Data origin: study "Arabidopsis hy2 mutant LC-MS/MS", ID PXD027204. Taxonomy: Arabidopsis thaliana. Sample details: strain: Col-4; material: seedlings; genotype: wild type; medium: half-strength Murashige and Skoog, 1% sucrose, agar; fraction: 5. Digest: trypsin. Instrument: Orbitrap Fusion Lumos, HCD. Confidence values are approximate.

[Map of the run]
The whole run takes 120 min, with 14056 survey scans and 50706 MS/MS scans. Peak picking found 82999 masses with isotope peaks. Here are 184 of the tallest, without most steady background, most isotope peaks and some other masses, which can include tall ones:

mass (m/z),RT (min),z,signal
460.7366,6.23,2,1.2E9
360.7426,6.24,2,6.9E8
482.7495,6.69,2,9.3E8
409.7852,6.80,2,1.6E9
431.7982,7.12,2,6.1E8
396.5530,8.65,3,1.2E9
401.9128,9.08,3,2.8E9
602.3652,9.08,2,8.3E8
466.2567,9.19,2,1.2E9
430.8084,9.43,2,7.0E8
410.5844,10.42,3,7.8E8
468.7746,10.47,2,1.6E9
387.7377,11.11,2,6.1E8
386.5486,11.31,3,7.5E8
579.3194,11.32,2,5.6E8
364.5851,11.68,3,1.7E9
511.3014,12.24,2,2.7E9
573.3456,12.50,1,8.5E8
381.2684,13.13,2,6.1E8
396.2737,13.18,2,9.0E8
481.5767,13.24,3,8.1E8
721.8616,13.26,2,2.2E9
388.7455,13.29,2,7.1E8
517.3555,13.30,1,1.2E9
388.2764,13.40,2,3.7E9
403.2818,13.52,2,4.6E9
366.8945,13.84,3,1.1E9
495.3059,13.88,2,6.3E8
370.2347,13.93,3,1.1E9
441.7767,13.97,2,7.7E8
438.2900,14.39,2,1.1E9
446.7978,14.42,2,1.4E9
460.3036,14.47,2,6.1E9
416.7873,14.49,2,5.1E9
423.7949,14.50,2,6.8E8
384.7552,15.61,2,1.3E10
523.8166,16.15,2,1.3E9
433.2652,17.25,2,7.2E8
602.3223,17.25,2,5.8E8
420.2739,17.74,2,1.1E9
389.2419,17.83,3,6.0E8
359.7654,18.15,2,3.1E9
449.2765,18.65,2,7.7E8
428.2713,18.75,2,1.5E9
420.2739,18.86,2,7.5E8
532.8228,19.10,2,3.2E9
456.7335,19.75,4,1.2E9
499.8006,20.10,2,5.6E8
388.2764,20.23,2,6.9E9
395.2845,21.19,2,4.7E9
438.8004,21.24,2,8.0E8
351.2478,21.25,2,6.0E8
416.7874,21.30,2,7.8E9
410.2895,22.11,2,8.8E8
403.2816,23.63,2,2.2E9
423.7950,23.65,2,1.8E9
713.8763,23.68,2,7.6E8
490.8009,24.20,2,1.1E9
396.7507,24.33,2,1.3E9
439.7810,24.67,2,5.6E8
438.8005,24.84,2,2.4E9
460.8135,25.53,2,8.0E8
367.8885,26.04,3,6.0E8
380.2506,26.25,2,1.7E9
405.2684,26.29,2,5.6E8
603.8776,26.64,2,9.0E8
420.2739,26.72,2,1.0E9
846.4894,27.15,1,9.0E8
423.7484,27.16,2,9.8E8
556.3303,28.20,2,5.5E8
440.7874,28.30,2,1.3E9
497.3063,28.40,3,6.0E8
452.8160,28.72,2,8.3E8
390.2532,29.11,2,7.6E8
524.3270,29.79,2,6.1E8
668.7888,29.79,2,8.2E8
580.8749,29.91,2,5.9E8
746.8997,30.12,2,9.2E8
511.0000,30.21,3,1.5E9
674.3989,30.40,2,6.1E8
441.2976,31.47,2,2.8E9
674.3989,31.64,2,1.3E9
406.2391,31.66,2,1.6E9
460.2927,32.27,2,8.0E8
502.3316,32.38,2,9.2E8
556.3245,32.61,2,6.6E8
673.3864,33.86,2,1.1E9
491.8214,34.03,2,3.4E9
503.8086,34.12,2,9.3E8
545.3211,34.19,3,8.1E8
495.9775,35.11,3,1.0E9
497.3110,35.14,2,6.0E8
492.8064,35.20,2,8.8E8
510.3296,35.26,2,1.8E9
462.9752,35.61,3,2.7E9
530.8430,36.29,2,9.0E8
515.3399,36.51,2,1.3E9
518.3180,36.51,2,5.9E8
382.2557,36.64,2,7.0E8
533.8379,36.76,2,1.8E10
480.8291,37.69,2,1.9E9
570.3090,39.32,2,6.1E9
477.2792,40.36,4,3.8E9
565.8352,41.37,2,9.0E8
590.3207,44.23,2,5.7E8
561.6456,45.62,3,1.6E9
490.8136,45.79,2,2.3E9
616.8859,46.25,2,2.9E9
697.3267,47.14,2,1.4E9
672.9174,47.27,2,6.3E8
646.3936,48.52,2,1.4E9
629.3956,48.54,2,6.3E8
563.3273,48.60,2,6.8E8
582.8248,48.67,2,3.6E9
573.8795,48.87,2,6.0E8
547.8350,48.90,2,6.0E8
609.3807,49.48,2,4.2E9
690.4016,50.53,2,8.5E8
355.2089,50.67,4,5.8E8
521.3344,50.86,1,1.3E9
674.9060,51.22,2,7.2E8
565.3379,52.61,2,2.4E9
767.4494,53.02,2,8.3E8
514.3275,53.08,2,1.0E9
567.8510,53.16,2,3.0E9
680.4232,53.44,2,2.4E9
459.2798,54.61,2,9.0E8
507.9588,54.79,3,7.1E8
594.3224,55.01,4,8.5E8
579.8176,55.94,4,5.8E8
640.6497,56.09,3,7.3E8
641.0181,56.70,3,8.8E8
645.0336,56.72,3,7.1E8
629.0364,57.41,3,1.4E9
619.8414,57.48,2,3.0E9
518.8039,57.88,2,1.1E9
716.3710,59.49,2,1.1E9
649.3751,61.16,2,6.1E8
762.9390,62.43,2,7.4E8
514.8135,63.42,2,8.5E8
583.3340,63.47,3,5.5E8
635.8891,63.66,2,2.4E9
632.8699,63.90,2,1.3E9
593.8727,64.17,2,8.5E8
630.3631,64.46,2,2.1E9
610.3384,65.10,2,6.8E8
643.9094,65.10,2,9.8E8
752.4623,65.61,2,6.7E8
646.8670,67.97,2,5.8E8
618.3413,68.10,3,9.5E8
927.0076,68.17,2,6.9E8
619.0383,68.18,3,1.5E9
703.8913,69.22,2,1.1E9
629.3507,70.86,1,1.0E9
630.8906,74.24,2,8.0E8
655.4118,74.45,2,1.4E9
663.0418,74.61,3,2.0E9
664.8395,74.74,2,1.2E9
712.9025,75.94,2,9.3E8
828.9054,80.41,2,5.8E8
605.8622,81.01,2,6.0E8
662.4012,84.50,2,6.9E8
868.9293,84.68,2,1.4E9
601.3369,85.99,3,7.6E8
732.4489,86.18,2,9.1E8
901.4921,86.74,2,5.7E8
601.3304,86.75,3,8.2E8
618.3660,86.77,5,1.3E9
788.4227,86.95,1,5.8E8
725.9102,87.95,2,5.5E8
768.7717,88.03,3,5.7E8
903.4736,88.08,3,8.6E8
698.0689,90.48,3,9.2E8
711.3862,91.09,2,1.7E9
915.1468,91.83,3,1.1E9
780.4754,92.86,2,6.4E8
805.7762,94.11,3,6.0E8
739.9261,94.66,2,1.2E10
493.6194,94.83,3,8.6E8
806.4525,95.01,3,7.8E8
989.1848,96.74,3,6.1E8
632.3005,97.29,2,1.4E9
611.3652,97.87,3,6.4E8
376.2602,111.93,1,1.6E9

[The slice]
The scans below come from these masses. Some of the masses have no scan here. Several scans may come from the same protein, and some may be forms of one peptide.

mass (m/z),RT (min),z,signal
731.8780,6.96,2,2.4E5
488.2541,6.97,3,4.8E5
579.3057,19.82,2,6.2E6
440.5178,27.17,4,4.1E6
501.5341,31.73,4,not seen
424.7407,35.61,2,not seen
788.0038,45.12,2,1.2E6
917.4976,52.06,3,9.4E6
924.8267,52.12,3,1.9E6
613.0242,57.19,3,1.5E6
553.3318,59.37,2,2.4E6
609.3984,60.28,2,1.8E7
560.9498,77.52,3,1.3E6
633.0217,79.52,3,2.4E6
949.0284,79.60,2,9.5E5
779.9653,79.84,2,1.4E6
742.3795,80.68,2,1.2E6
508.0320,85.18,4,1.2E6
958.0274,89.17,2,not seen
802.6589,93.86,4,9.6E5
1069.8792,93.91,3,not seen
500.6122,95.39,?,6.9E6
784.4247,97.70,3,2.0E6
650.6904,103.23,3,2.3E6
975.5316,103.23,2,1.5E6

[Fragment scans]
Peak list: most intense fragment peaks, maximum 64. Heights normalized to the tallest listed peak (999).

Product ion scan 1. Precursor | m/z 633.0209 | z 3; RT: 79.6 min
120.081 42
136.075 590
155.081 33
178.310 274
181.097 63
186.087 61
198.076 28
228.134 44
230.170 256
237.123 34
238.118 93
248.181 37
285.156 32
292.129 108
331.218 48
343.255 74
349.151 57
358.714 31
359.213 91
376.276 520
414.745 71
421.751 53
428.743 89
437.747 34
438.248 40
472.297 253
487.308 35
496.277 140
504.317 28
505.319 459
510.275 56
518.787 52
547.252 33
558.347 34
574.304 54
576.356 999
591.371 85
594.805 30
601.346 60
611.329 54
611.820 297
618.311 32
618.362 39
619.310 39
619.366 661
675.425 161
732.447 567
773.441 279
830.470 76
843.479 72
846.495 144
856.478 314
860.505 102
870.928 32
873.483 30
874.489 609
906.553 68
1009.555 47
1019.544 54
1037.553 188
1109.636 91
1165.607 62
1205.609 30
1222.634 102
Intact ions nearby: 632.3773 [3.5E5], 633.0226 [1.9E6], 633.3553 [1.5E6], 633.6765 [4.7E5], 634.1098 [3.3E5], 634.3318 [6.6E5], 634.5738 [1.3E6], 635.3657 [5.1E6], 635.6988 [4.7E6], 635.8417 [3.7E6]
Fragment matches:
120.081 immonium F
136.075 immonium Y
155.081 int. PG
186.087 int. QG
228.134 int. GVA
230.170 tag ion
285.156 int. QGV
292.129 int. YQ
343.255 b1
349.151 int. YQG
376.276 y1
421.751 y6-H2O²⁺
472.297 b2
487.308 y2-H2O
505.319 y2
547.252 int. PGTYQ
558.347 y3-H2O
576.356 y3
591.371 a3
619.366 b3
675.425 y4
732.447 y5
773.441 b5
843.479 y6-NH3
846.495 a6
856.478 b6-H2O
860.505 y6
874.489 b6
1009.555 a7
1019.544 b7-H2O
1037.553 b7
1165.607 b8
1205.609 b9-NH3
1222.634 b9
Proposed sequence: [TMT6plex]-IEFPGTYQGVAEK[TMT6plex]
Match probability: 99%
Competing matches: none in contention
From: Isoamylase 1, chloroplastic (ISA1, O04196)

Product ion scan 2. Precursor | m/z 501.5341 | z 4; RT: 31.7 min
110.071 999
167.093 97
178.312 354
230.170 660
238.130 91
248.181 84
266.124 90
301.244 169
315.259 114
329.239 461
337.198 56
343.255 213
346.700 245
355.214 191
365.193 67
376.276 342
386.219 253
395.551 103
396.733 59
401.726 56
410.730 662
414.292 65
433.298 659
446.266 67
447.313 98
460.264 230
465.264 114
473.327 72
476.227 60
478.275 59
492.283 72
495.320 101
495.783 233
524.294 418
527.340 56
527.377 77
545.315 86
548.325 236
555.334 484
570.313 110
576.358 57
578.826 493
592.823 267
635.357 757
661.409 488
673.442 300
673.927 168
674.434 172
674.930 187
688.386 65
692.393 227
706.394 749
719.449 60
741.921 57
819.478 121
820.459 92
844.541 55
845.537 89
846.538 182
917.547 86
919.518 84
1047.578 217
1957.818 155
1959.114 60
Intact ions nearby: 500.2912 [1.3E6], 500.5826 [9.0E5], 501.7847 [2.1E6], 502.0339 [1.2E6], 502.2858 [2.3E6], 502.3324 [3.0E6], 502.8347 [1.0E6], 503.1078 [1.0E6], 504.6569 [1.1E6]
Fragment matches:
110.071 immonium H
230.170 tag ion
238.130 int. HQ-CO
266.124 int. HQ
301.244 a1
329.239 b1
346.700 b4²⁺
365.193 int. HQV
376.276 y1
395.551 b9³⁺
401.726 b5-H2O²⁺
410.730 b5²⁺
433.298 y2
460.264 b6²⁺
495.783 b7²⁺
524.294 b8²⁺
527.340 a3
548.325 y3
555.334 b3
592.823 b9²⁺
635.357 y4
688.386 y5-H2O
692.393 b4
706.394 y5
819.478 y6
820.459 b5
919.518 b6
1047.578 b8
Proposed sequence: [TMT6plex]-VPEHQVAGHIASDGK[TMT6plex]
Match probability: 99%
Competing matches: none in contention
From: Inositol polyphosphate multikinase beta (IPK2b, Q9FLT2)

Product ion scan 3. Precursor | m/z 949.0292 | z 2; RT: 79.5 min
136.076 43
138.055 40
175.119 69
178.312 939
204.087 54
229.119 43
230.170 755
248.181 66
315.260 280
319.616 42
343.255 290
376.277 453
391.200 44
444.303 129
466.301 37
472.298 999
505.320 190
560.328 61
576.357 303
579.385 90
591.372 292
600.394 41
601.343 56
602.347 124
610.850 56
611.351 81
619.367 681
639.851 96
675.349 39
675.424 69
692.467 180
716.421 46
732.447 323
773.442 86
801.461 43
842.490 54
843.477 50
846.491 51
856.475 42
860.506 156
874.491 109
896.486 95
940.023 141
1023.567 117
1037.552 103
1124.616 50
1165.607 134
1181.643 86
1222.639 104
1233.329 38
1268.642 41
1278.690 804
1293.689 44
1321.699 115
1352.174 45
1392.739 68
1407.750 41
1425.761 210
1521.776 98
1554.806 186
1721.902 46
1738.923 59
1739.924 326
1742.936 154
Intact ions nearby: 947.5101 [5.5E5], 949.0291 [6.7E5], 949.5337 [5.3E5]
The same neutral mass as scan 1, at another charge and at about the same time. Recurring here: that scan's b8, b9, y1, y2, y3, y4, y5 and y6.
Fragment matches:
136.076 immonium Y
230.170 tag ion
315.260 a1
343.255 b1
376.277 y1
444.303 a2
472.298 b2
505.320 y2
576.357 y3
591.372 a3
619.367 b3
639.851 y10²⁺
675.424 y4
716.421 b4
732.447 y5
773.442 b5
842.490 y6-H2O
843.477 y6-NH3
846.491 a6
856.475 b6-H2O
860.506 y6
874.491 b6
940.023 prec-H2O²⁺
1023.567 y7
1037.552 b7
1124.616 y8
1165.607 b8
1181.643 y9
1222.639 b9
1278.690 y10
1321.699 b10
1392.739 b11
1407.750 y11-H2O
1425.761 y11
1521.776 b12
1554.806 y12
Proposed sequence: [TMT6plex]-IEFPGTYQGVAEK[TMT6plex]
Match probability: 99%
Competing matches: none in contention
From: Isoamylase 1, chloroplastic (ISA1, O04196)

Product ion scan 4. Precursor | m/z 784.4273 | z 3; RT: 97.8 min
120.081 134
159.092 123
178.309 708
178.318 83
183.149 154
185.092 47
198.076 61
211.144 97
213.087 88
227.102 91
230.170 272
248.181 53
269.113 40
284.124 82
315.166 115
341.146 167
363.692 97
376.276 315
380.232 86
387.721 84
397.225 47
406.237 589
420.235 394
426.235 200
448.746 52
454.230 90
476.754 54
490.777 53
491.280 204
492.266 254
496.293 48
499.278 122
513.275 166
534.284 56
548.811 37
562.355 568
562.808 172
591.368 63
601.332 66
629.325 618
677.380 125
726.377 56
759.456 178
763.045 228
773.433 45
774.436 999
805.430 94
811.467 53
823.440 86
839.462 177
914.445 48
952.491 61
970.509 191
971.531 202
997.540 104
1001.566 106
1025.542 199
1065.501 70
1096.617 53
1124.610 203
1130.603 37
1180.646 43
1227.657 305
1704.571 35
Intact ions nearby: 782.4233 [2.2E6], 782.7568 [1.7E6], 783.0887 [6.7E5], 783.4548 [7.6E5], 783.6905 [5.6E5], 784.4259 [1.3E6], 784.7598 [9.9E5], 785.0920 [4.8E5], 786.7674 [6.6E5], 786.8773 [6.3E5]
Fragment matches:
120.081 immonium F
159.092 immonium W
183.149 int. PI-CO
185.092 int. PD-CO
211.144 int. PI
213.087 int. PD
227.102 int. PE
230.170 tag ion
284.124 int. PEG
315.166 b3²⁺
341.146 int. PEGG
363.692 b4²⁺
376.276 y1
387.721 y4²⁺
397.225 int. PIW
420.235 b5²⁺
454.230 int. PEGGI
492.266 b2
496.293 int. PIWV
513.275 b6²⁺
534.284 int. HPIW
562.355 y2
562.808 b7²⁺
601.332 a3
629.325 b3
677.380 y3
726.377 b4
774.436 y4
811.467 a5
839.462 b5
997.540 a6
1001.566 y7
1025.542 b6
1096.617 a7
1124.610 b7
1130.603 y8
1227.657 y9
Proposed sequence: [TMT6plex]-FDHPIWVPEGGIPDWK[TMT6plex]
Match probability: 99%
Competing matches: none in contention
From: Zinc finger CCCH domain-containing protein 37 (HUA1, Q941Q3)

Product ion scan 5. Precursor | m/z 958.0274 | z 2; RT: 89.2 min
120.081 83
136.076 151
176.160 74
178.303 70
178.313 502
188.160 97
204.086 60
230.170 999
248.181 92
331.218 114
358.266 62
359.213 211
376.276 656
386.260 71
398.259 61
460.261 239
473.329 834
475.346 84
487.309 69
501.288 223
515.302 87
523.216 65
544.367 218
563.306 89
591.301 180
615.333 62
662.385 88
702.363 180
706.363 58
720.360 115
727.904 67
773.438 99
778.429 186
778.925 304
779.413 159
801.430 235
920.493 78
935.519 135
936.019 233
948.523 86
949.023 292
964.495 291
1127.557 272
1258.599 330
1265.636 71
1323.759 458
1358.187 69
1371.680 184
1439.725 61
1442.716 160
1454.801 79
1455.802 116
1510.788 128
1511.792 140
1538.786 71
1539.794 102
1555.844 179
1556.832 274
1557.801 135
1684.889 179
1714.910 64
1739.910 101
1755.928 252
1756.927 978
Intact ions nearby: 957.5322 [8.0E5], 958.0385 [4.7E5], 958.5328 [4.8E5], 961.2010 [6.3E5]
Fragment matches:
136.076 immonium Y
230.170 tag ion
358.266 a2
376.276 y1
386.260 b2
473.329 y2
501.288 b3
544.367 y3
615.333 b4
702.363 b5
773.438 a6
801.430 b6
949.023 prec-H2O²⁺
964.495 b7
1127.557 b8
1258.599 b9
1371.680 b10
1442.716 b11
1511.792 y11-H2O
Proposed sequence: [TMT6plex]-GVDNSVYYMLAPK[TMT6plex]
Match probability: 99%
Competing matches: none in contention
From: Isoamylase 1, chloroplastic (ISA1, O04196)

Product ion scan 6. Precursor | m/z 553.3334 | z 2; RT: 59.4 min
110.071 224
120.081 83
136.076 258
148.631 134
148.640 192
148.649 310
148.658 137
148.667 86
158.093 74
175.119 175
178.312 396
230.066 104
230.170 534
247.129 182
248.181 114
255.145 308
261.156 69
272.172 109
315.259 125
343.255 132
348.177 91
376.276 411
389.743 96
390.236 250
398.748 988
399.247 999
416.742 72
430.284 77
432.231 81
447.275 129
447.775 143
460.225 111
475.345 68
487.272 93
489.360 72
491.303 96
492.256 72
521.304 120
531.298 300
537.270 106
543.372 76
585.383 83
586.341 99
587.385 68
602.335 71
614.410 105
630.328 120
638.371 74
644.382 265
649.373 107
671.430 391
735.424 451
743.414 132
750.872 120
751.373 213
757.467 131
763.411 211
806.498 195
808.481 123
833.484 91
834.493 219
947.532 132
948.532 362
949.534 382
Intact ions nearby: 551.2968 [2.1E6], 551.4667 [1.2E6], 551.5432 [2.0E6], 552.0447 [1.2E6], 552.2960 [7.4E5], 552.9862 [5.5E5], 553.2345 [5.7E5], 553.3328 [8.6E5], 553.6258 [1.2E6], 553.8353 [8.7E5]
Fragment matches:
136.076 immonium Y
158.093 y1-NH3
175.119 y1
230.170 tag ion
255.145 y2-NH3
272.172 y2
315.259 a1
343.255 b1
430.284 b2
492.256 y4
543.372 b3
614.410 b4
671.430 b5
763.411 y7
806.498 a6
834.493 b6
Proposed sequence: [TMT6plex]-LSLAGYPR
Match probability: 99%
Competing matches: none in contention
From: Zinc finger CCCH domain-containing protein 37 (HUA1, Q941Q3)

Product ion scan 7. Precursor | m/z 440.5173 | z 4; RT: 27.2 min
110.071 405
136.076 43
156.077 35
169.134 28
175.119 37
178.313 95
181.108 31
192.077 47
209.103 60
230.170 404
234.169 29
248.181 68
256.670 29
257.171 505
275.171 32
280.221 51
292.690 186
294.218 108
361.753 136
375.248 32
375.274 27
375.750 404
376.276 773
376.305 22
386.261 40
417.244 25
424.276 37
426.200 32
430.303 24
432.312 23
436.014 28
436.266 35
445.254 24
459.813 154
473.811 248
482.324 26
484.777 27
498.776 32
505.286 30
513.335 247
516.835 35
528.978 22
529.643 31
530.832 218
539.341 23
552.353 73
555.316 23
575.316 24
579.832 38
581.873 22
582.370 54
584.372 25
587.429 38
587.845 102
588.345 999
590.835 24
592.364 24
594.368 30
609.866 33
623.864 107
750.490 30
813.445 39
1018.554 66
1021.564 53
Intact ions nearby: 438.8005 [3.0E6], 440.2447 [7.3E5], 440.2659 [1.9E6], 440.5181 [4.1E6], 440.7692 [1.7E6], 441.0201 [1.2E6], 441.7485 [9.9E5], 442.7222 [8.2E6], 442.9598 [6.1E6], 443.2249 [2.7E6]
Fragment matches:
110.071 immonium H
136.076 immonium Y
181.108 int. AH-CO
209.103 int. AH
230.170 tag ion
257.171 y2²⁺
292.690 y3²⁺
294.218 b1²⁺
375.750 b2²⁺
376.276 y1
424.276 b3²⁺
426.200 int. PVND
436.014 prec-H2O⁴⁺
436.266 prec-NH3⁴⁺
473.811 b4²⁺
505.286 y7²⁺
513.335 y2
530.832 b5²⁺
579.832 b6-NH3²⁺
584.372 y3
587.429 b1
588.345 b6²⁺
623.864 b7²⁺
750.490 b2
813.445 y5
Proposed sequence: [TMT6plex]-K[TMT6plex]YPVNDAHK[TMT6plex]
Match probability: 99%
Competing matches: none in contention
From: hypothetical protein (At1g73770, A0A178WDB0)

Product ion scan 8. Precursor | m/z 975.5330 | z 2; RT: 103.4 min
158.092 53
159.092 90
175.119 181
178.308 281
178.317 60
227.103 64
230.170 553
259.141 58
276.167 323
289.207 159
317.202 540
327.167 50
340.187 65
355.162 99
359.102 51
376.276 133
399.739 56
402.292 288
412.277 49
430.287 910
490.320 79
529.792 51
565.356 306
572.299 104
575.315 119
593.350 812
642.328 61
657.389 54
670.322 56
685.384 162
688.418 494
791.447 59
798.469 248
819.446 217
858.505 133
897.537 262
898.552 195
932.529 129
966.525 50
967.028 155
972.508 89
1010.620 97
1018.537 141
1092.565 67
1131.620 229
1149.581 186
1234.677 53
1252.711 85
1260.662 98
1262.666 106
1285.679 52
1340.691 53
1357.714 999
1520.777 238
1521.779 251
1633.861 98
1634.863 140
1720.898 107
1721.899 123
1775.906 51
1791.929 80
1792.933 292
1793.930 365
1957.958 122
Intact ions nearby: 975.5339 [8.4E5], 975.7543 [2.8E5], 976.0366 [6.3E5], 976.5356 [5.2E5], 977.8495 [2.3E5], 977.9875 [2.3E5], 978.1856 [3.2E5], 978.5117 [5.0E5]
Fragment matches:
158.092 y1-NH3
175.119 y1
227.103 int. PE
230.170 tag ion
259.141 y2-NH3
276.167 y2
289.207 a1
317.202 b1
340.187 int. PEL
402.292 a2
412.277 b2-H2O
430.287 b2
565.356 a3
575.315 y5
593.350 b3
670.322 int. PELC[Carbamidomethyl]GI
791.447 a5
819.446 b5
858.505 y8
932.529 b6
966.525 prec-H2O²⁺
967.028 prec-NH3²⁺
1018.537 y9
1092.565 b7
1131.620 y10
1149.581 b8
1234.677 a9
1260.662 y11
1262.666 b9
1340.691 y12-NH3
1357.714 y12
1520.777 y13
1521.779 y13 M+1
1633.861 y14
1634.863 y14 M+1
Proposed sequence: [TMT6plex]-SLYPELC[Carbamidomethyl]GILGLETR
Match probability: 99%
Competing matches: none in contention
From: Enoyl-CoA delta isomerase 2, peroxisomal (ECI2, O23299)

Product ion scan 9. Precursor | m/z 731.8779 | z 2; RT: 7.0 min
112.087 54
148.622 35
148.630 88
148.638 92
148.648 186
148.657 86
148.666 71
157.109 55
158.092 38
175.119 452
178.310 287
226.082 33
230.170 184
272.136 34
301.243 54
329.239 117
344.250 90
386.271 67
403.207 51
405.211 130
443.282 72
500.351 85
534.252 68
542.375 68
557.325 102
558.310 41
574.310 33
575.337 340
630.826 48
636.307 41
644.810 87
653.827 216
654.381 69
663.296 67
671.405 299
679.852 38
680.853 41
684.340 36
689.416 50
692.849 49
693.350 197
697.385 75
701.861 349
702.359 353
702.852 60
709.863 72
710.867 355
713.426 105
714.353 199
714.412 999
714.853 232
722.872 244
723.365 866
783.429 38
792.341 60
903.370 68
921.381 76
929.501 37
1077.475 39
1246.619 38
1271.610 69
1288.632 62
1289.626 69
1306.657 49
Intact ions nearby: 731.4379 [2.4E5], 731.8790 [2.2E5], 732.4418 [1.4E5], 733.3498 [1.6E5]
Fragment matches:
112.087 immonium R-NH3
157.109 y1-H2O
158.092 y1-NH3
175.119 y1
230.170 tag ion
386.271 b1
405.211 y3
534.252 y4
542.375 b2
636.307 b8-NH3²⁺
644.810 b8²⁺
654.381 b3-NH3
663.296 y5
671.405 b3
722.872 prec-H2O²⁺
723.365 prec-NH3²⁺
783.429 b4-NH3
792.341 y6
903.370 y7-H2O
921.381 y7
929.501 b5
1077.475 y8
1271.610 b8-NH3
1288.632 b8
1289.626 b8 M+1
Proposed sequence: [TMT6plex]-RREEEETER
Match probability: 99%
Competing matches: none in contention
From: Vicilin-like seed storage protein At2g18540 (At2g18540, F4IQK5)

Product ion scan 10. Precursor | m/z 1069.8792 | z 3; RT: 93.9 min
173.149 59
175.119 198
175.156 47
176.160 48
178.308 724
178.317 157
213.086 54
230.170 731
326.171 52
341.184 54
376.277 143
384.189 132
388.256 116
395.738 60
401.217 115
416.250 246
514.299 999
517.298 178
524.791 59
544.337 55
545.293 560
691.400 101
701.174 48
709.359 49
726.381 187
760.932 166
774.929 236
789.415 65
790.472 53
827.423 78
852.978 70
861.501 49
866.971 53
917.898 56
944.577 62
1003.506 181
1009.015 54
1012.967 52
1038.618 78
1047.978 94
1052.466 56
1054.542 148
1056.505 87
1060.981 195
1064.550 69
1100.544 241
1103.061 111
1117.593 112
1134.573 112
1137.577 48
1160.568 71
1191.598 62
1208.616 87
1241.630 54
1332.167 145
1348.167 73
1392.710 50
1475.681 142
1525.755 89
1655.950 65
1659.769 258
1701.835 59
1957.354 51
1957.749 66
Fragment matches:
175.119 y1
213.086 int. PD
230.170 tag ion
326.171 int. PDL
384.189 y3-NH3
388.256 a1
401.217 y3
416.250 b1
514.299 y4
517.298 a2
545.293 b2
709.359 y6-NH3
726.381 y6
774.929 b9²⁺
789.415 b4
827.423 y7
866.971 b11²⁺
1003.506 b6
1009.015 y15²⁺
1054.542 b14²⁺
1100.544 y9
1103.061 y17²⁺
1160.568 y18²⁺
1191.598 b8
1241.630 b17²⁺
1332.167 y21²⁺
1475.681 y12
1659.769 y14
Proposed sequence: [TMT6plex]-WEPFVDTSK[TMT6plex]PSPYDC[Carbamidomethyl]ITPDLPER
Match probability: 99%
Competing matches: none in contention
From: Isoamylase 1, chloroplastic (ISA1, O04196)

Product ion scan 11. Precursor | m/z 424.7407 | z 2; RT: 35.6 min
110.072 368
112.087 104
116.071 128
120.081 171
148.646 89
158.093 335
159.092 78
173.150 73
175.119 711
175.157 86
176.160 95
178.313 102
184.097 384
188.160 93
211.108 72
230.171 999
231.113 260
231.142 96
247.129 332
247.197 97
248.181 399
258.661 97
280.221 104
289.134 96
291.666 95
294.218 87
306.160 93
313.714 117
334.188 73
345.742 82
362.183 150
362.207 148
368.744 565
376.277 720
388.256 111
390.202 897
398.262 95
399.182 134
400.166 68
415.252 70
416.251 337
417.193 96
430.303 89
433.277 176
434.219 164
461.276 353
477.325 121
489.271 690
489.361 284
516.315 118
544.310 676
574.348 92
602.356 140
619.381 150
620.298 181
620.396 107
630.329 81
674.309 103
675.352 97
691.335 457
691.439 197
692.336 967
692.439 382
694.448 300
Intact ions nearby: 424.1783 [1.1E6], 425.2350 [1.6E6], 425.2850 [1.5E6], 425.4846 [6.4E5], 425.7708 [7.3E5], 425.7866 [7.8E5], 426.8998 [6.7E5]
Fragment matches: none made
Proposed sequence: no confident match

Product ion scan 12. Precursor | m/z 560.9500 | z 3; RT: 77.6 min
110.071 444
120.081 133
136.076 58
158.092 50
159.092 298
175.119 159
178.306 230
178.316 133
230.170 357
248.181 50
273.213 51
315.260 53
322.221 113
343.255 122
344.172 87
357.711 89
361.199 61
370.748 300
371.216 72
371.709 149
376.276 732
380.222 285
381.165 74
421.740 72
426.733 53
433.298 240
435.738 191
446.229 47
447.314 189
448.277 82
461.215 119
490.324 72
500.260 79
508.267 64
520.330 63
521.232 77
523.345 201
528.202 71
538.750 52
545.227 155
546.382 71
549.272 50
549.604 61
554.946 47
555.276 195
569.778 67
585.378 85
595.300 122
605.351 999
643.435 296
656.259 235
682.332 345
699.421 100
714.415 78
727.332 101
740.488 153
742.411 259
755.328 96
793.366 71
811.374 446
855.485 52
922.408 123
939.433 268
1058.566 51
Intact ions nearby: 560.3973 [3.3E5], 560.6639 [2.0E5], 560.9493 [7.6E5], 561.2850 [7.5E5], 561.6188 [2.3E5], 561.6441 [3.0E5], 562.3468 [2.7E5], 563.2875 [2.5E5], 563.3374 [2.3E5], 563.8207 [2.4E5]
Fragment matches:
110.071 immonium H
120.081 immonium F
158.092 y1-NH3
159.092 immonium W
175.119 y1
230.170 tag ion
315.260 a1
343.255 b1
344.172 y2-NH3
361.199 y2
371.709 b4²⁺
426.733 b5-H2O²⁺
435.738 b5²⁺
461.215 y7-H2O²⁺
490.324 b2
500.260 b6²⁺
508.267 y3
538.750 y8²⁺
554.946 prec-H2O³⁺
555.276 prec-NH3³⁺
595.300 y4
605.351 b3
682.332 y5
714.415 a4
742.411 b4
793.366 y6-H2O
811.374 y6
922.408 y7-NH3
939.433 y7
Proposed sequence: [TMT6plex]-IFDHQESSFWR
Match probability: 99%
Competing matches: none in contention
From: Inositol polyphosphate multikinase beta (IPK2b, Q9FLT2)

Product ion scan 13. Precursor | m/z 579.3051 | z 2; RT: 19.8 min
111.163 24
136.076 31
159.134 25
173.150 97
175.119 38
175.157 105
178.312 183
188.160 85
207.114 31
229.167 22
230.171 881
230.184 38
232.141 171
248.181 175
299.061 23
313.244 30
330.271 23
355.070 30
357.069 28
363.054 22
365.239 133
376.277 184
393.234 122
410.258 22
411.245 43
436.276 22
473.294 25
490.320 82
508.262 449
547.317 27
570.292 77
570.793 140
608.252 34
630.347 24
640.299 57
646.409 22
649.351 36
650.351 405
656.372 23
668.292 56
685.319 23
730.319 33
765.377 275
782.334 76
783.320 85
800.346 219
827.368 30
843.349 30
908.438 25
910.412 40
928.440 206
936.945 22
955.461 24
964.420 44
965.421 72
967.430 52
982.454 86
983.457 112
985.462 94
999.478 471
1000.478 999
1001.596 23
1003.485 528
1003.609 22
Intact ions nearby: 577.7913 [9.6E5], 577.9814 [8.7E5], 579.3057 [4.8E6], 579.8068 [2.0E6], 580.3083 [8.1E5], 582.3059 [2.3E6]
Fragment matches: none made
Proposed sequence: not identified

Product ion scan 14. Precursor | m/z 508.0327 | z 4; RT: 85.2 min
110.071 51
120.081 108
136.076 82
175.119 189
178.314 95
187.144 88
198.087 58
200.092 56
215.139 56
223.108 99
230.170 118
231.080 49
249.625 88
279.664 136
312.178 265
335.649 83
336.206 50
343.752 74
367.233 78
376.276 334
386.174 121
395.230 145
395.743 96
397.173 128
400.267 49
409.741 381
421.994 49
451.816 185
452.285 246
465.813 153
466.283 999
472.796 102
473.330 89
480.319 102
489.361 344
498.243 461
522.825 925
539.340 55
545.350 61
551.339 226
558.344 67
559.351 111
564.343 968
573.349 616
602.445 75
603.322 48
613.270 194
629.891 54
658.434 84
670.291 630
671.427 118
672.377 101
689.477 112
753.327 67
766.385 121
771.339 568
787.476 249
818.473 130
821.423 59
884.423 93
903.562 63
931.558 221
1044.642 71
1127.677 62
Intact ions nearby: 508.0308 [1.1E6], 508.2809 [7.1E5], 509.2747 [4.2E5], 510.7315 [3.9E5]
Fragment matches:
110.071 immonium H
120.081 immonium F
175.119 y1
187.144 int. LT-CO
215.139 int. LT
230.170 tag ion
249.625 y4²⁺
279.664 b3²⁺
312.178 y2
335.649 y6²⁺
336.206 b4²⁺
386.174 y7²⁺
409.741 b5²⁺
466.283 b6²⁺
498.243 y4
522.825 b7²⁺
564.343 b8-H2O²⁺
573.349 b8²⁺
613.270 y5
629.891 b9²⁺
670.291 y6
753.327 y7-H2O
771.339 y7
818.473 b5
884.423 y8
903.562 a6
931.558 b6
1044.642 b7
1127.677 b8-H2O
Proposed sequence: [TMT6plex]-RGDLFLLTLTGDGEHR
Match probability: 99%
Competing matches: none in contention
From: Enoyl-CoA delta isomerase 2, peroxisomal (ECI2, O23299)

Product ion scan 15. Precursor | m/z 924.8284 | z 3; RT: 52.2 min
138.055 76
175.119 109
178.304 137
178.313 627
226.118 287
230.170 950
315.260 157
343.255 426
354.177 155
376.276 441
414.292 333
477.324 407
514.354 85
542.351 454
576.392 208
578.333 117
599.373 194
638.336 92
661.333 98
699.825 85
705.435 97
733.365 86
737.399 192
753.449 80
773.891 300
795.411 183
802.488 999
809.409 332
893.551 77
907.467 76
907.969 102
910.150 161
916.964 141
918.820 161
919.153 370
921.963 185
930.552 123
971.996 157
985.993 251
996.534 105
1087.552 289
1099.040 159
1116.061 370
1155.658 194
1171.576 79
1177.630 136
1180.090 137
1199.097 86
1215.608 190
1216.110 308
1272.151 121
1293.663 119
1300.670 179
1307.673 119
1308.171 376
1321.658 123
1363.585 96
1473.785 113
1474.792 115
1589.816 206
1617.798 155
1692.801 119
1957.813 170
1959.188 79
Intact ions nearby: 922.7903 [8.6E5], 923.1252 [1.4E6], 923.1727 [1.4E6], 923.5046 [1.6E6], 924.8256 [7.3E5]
Fragment matches: none made
Proposed sequence: none found

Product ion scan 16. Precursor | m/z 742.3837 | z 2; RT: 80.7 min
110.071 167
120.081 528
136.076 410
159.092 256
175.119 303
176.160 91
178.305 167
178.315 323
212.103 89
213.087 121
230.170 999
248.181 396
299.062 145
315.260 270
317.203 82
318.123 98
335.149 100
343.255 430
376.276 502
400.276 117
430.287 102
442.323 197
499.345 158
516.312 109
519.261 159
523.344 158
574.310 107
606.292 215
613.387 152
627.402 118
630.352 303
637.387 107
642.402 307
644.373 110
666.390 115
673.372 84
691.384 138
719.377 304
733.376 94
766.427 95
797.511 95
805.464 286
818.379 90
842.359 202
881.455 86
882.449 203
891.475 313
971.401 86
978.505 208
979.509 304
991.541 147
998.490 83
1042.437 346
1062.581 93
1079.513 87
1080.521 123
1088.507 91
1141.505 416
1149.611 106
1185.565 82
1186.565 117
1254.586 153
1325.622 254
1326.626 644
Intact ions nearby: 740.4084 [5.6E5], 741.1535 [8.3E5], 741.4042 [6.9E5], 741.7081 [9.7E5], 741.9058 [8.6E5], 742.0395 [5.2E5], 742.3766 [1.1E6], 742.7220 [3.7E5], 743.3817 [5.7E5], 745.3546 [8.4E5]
Fragment matches:
136.076 immonium Y
159.092 immonium W
175.119 y1
230.170 tag ion
315.260 a1
318.123 y2-NH3
335.149 y2
343.255 b1
442.323 b2
642.402 b4
733.376 prec-H2O²⁺
805.464 b5
842.359 y6
971.401 y7
991.541 b6
1042.437 y8
1062.581 b7
1141.505 y9
1149.611 b8
Proposed sequence: [TMT6plex]-LVAEYWASC[Carbamidomethyl]R
Match probability: 99%
Competing matches: none in contention
From: ABC transporter C family member 8 (ABCC8, Q8LGU1)
Probably mixed in: [TMT6plex]-SSDSIYGGTFPDENFK[TMT6plex] [z=3] - y1 376.276, b3 519.261, y2 523.344, b4 606.292, y3 637.387, b5 719.377, y4 766.427, y5 881.455, y6 978.505

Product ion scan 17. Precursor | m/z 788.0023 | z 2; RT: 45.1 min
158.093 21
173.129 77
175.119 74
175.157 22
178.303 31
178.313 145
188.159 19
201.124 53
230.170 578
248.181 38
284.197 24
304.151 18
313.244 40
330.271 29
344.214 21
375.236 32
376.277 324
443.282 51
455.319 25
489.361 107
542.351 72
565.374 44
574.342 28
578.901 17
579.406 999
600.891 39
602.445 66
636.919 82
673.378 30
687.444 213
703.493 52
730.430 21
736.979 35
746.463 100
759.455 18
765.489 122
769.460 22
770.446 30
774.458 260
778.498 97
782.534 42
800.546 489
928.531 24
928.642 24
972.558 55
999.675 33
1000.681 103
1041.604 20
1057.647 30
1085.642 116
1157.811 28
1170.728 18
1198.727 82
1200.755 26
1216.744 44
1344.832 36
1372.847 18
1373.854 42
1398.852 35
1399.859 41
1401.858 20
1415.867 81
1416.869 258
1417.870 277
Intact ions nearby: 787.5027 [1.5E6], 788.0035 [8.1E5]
Fragment matches: none made
Proposed sequence: unknown

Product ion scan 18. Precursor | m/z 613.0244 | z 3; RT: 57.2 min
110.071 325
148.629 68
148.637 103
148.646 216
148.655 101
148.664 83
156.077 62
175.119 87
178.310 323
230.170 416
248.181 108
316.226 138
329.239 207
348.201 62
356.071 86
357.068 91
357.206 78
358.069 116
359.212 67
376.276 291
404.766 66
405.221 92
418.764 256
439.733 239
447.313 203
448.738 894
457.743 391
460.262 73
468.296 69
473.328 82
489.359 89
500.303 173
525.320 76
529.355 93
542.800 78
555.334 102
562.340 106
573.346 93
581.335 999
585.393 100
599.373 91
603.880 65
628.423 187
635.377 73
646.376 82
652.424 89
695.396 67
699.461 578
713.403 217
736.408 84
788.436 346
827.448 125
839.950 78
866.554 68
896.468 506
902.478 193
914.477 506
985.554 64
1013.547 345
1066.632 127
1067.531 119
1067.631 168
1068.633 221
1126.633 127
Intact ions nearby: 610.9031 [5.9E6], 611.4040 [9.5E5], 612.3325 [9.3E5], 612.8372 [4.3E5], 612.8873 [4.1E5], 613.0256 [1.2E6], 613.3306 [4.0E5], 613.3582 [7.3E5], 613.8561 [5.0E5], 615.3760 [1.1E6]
Fragment matches:
110.071 immonium H
230.170 tag ion
329.239 b1
376.276 y1
418.764 b6²⁺
447.313 y2
468.296 b7²⁺
525.320 b8²⁺
529.355 b3
562.340 y3
628.423 b4
699.461 b5
788.436 y5
902.478 y6
Proposed sequence: [TMT6plex]-VSLVAHVNPEDAK[TMT6plex]
Match probability: 99%
Competing matches: none in contention
From: Mediator of RNA polymerase II transcription subunit 17 (MED17, F4K460)

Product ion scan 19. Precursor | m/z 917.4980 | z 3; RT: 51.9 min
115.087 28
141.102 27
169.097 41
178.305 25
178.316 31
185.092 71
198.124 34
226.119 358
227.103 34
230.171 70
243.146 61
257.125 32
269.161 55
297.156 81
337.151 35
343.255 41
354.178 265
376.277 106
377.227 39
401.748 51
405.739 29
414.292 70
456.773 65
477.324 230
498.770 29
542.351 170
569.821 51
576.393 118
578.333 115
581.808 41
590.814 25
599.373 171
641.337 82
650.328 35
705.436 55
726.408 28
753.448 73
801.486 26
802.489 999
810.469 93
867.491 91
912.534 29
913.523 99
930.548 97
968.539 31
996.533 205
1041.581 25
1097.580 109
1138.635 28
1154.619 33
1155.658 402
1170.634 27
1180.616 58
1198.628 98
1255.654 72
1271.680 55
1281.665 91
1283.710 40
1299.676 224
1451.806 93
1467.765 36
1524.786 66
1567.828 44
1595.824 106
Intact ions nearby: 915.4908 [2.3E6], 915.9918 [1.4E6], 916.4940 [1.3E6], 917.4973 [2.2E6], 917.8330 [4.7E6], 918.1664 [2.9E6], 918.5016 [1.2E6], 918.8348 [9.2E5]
Fragment matches:
141.102 int. PA-CO
169.097 int. PA
198.124 int. PQ-CO
226.119 int. PQ
227.103 int. PE
230.171 tag ion
257.125 int. QQ
297.156 int. APQ
343.255 b1
354.178 int. PQQ
376.277 y1
401.748 y5²⁺
414.292 b2
456.773 y6-H2O²⁺
477.324 y2
542.351 b3
569.821 y8-NH3²⁺
576.393 y3
578.333 y8²⁺
599.373 b4
705.436 y4
726.408 y12²⁺
753.448 b6
802.489 y5
810.469 b7
867.491 b8
912.534 y6-H2O
913.523 y6-NH3
930.548 y6
968.539 a9
996.533 b9
1041.581 y7-NH3
1097.580 b10
1138.635 y8-NH3
1155.658 y8
1170.634 a11
1180.616 b11-H2O
1198.628 b11
1271.680 a12
1281.665 b12-H2O
1283.710 y10
1299.676 b12
1451.806 y12
1467.765 b14
1524.786 b15
1567.828 a16
1595.824 b16
Proposed sequence: [TMT6plex]-LAQGPGGGETTTPAGAPQQPEVTK[TMT6plex]
Match probability: 99%
Competing matches: none in contention
From: Large ribosomal subunit protein eL19z (RPL19B, Q9LUQ6)

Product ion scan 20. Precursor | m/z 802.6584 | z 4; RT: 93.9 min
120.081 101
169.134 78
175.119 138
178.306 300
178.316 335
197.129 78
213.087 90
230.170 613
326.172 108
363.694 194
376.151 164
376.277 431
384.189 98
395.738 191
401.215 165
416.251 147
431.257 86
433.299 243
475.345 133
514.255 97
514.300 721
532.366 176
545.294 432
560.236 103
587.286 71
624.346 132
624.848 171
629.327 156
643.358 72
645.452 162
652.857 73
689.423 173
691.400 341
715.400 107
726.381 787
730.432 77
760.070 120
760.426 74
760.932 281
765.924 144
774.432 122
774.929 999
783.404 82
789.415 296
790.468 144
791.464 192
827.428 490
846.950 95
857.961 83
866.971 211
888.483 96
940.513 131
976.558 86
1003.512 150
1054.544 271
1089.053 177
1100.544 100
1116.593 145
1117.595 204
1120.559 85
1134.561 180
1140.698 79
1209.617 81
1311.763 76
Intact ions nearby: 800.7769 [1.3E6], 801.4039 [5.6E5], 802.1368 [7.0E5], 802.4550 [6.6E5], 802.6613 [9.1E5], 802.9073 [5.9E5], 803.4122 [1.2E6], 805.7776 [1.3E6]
The same neutral mass as scan 10, in a different charge state and at about the same time. Shared peaks include scan 10's b11²⁺, b14²⁺, y1, y3, y4, y6, y7 and y9.
Fragment matches:
120.081 immonium F
175.119 y1
213.087 int. PD
230.170 tag ion
326.172 int. PDL
363.694 y6²⁺
376.151 int. PYD
384.189 y3-NH3
401.215 y3
416.251 b1
514.300 y4
545.294 b2
560.236 int. PSPYD
629.327 y5
726.381 y6
765.924 b9-H2O²⁺
774.929 b9²⁺
789.415 b4
827.428 y7
857.961 b11-H2O²⁺
866.971 b11²⁺
888.483 b5
940.513 y8
1003.512 b6
1054.544 b14²⁺
1100.544 y9
1134.561 b15²⁺
Proposed sequence: [TMT6plex]-WEPFVDTSK[TMT6plex]PSPYDC[Carbamidomethyl]ITPDLPER
Match probability: 99%
Competing matches: none in contention
From: Isoamylase 1, chloroplastic (ISA1, O04196)

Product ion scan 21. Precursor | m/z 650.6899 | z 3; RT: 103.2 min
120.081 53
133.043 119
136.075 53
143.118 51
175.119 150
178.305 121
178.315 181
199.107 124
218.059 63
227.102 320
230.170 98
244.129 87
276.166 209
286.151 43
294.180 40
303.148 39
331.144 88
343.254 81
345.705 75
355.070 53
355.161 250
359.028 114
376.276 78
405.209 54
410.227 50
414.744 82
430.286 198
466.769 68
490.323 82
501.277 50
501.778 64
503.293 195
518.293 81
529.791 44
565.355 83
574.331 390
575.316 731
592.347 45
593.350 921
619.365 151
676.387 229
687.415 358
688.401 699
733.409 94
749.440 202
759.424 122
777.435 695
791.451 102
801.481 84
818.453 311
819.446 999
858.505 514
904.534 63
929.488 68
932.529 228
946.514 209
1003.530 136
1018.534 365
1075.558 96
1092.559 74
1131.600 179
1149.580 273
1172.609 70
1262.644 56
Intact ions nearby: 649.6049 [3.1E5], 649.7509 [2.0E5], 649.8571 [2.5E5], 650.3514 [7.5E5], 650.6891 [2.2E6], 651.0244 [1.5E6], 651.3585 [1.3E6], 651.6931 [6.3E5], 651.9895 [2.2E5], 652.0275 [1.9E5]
The same neutral mass as scan 8, in a different charge state and at about the same time. Recurring here: scan 8's b6, b7, b8, y1, y2, y5, y8 and y9.
Fragment matches:
133.043 immonium C(cam)
136.075 immonium Y
175.119 y1
199.107 int. PE-CO
218.059 int. C[Carbamidomethyl]G
227.102 int. PE
230.170 tag ion
276.166 y2
331.144 int. LC[Carbamidomethyl]G
405.209 y3
430.286 b2
518.293 y4
565.355 a3
575.316 y5
593.350 b3
688.401 y6
791.451 a5
801.481 y7
819.446 b5
858.505 y8
904.534 a6
932.529 b6
1018.534 y9
1092.559 b7
1149.580 b8
Proposed sequence: [TMT6plex]-SLYPELC[Carbamidomethyl]GILGLETR
Match probability: 99%
Competing matches: none in contention
From: Enoyl-CoA delta isomerase 2, peroxisomal (ECI2, O23299)

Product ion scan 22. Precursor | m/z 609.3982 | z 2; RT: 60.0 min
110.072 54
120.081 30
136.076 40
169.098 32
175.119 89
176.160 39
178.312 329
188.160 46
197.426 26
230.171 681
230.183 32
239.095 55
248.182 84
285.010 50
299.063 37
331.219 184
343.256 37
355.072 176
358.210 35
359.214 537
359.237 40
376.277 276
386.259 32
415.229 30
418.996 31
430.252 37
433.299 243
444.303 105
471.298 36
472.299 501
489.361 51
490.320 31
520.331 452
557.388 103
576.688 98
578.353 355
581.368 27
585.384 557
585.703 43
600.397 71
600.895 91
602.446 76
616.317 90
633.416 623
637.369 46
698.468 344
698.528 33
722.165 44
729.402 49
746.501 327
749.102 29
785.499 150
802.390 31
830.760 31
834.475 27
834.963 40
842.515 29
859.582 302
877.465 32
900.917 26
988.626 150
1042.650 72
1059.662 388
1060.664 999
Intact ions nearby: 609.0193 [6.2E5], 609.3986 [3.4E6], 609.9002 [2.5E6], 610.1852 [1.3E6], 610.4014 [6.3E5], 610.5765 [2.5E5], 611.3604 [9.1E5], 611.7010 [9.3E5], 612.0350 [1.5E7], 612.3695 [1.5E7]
Fragment matches:
230.171 tag ion
331.219 a1
359.214 b1
376.277 y1
433.299 y2
444.303 a2
472.299 b2
520.331 y3
557.388 a3
585.384 b3
600.397 prec-H2O²⁺
600.895 prec-H2O²⁺ M+1
633.416 y4
698.468 b4
746.501 y5
785.499 b5
842.515 b6
859.582 y6
Proposed sequence: [TMT6plex]-ELLLSGK[TMT6plex]
Match probability: 65%
Competing matches: [TMT6plex]-ELILSGK[TMT6plex] 35%
The I/L forms fit the peaks equally well.
From: Enoyl-CoA delta isomerase 2, peroxisomal (ECI2, O23299) (or a close relative)

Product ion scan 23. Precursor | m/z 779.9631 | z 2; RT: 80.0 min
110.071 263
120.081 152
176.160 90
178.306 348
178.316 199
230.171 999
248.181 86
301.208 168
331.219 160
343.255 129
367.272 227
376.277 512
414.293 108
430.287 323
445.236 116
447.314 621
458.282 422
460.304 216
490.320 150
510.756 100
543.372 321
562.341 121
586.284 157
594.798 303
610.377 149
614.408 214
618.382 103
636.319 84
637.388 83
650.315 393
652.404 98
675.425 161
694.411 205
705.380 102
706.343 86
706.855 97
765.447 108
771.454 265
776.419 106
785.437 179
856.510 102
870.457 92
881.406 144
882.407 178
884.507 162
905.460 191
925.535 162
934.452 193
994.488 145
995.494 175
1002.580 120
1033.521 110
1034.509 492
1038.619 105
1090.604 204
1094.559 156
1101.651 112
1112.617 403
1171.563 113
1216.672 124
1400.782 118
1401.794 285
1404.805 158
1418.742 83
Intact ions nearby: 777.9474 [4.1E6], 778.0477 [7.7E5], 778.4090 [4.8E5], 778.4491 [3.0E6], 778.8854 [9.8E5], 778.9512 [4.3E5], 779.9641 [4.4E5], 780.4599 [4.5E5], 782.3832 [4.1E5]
Fragment matches:
230.171 tag ion
343.255 b1
376.277 y1
430.287 a2
447.314 y2
458.282 b2
562.341 y3
675.425 y4
771.454 prec-NH3²⁺
785.437 b5
856.510 a6
884.507 b6
1002.580 y7
1101.651 y8
1112.617 b8
1216.672 y9
Proposed sequence: [TMT6plex]-LDVNNVLDAK[TMT6plex]
Match probability: 99%
Competing matches: none in contention
From: hypothetical protein (AT9943_LOCUS20880, A0A7G2FCC5)
Probably mixed in: [TMT6plex]-TGPGYAEEHQLFPASFK[TMT6plex] [z=3] - y3 610.377, b5 705.380, b6 776.419, b7 905.460, y6 925.535, y7 1038.619, b9 1171.563

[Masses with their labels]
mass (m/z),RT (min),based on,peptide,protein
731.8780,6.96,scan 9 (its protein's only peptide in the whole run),[TMT6plex]-RREEEETER,At2g18540 (rests on one peptide)
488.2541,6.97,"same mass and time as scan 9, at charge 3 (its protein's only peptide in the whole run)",[TMT6plex]-RREEEETER,At2g18540 (rests on one peptide)
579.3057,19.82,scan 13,not assigned,-
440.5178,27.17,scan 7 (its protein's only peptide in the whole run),[TMT6plex]-K[TMT6plex]YPVNDAHK[TMT6plex],hypothetical protein (A0A178WDB0) (rests on one peptide)
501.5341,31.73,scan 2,[TMT6plex]-VPEHQVAGHIASDGK[TMT6plex],IPK2b
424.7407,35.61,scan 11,not assigned,-
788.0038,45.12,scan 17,not assigned,-
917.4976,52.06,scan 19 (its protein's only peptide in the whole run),[TMT6plex]-LAQGPGGGETTTPAGAPQQPEVTK[TMT6plex],RPL19B (rests on one peptide)
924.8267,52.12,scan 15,not assigned,-
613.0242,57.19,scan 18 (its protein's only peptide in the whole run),[TMT6plex]-VSLVAHVNPEDAK[TMT6plex],MED17 (rests on one peptide)
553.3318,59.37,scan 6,[TMT6plex]-LSLAGYPR,HUA1
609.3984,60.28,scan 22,[TMT6plex]-ELLLSGK[TMT6plex] (I or L uncertain),ECI2 (or a close relative)
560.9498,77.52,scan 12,[TMT6plex]-IFDHQESSFWR,IPK2b
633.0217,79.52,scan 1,[TMT6plex]-IEFPGTYQGVAEK[TMT6plex],ISA1
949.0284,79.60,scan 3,[TMT6plex]-IEFPGTYQGVAEK[TMT6plex],ISA1
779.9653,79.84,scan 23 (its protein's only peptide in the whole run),[TMT6plex]-LDVNNVLDAK[TMT6plex],hypothetical protein (A0A7G2FCC5) (rests on one peptide)
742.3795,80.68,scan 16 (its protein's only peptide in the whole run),[TMT6plex]-LVAEYWASC[Carbamidomethyl]R,ABCC8 (rests on one peptide)
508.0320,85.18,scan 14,[TMT6plex]-RGDLFLLTLTGDGEHR,ECI2
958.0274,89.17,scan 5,[TMT6plex]-GVDNSVYYMLAPK[TMT6plex],ISA1
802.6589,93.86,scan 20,[TMT6plex]-WEPFVDTSK[TMT6plex]PSPYDC[Carbamidomethyl]ITPDLPER,ISA1
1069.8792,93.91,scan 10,[TMT6plex]-WEPFVDTSK[TMT6plex]PSPYDC[Carbamidomethyl]ITPDLPER,ISA1
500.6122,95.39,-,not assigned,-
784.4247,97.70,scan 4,[TMT6plex]-FDHPIWVPEGGIPDWK[TMT6plex],HUA1
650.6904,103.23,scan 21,[TMT6plex]-SLYPELC[Carbamidomethyl]GILGLETR,ECI2
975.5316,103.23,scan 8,[TMT6plex]-SLYPELC[Carbamidomethyl]GILGLETR,ECI2

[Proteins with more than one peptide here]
- Scans 1, 3, 5, 10 and 20: 3 peptides of Isoamylase 1, chloroplastic (ISA1, O04196). These scans cover residues 236-248, 355-367 and 727-749 of its 783 residues.
- Scans 2 and 12: 2 peptides of Inositol polyphosphate multikinase beta (IPK2b, Q9FLT2). These scans cover residues 4-18 and 141-151 of its 300 residues.
- Scans 4 and 6: 2 peptides of Zinc finger CCCH domain-containing protein 37 (HUA1, Q941Q3). These scans cover residues 197-212 and 465-472 of its 524 residues.
- Scans 8, 14, 21 and 22: 3 peptides of Enoyl-CoA delta isomerase 2, peroxisomal (ECI2, O23299). These scans cover residues 7-22, 162-168 and 219-233 of its 240 residues. 1 of the peptides could also come from a close relative.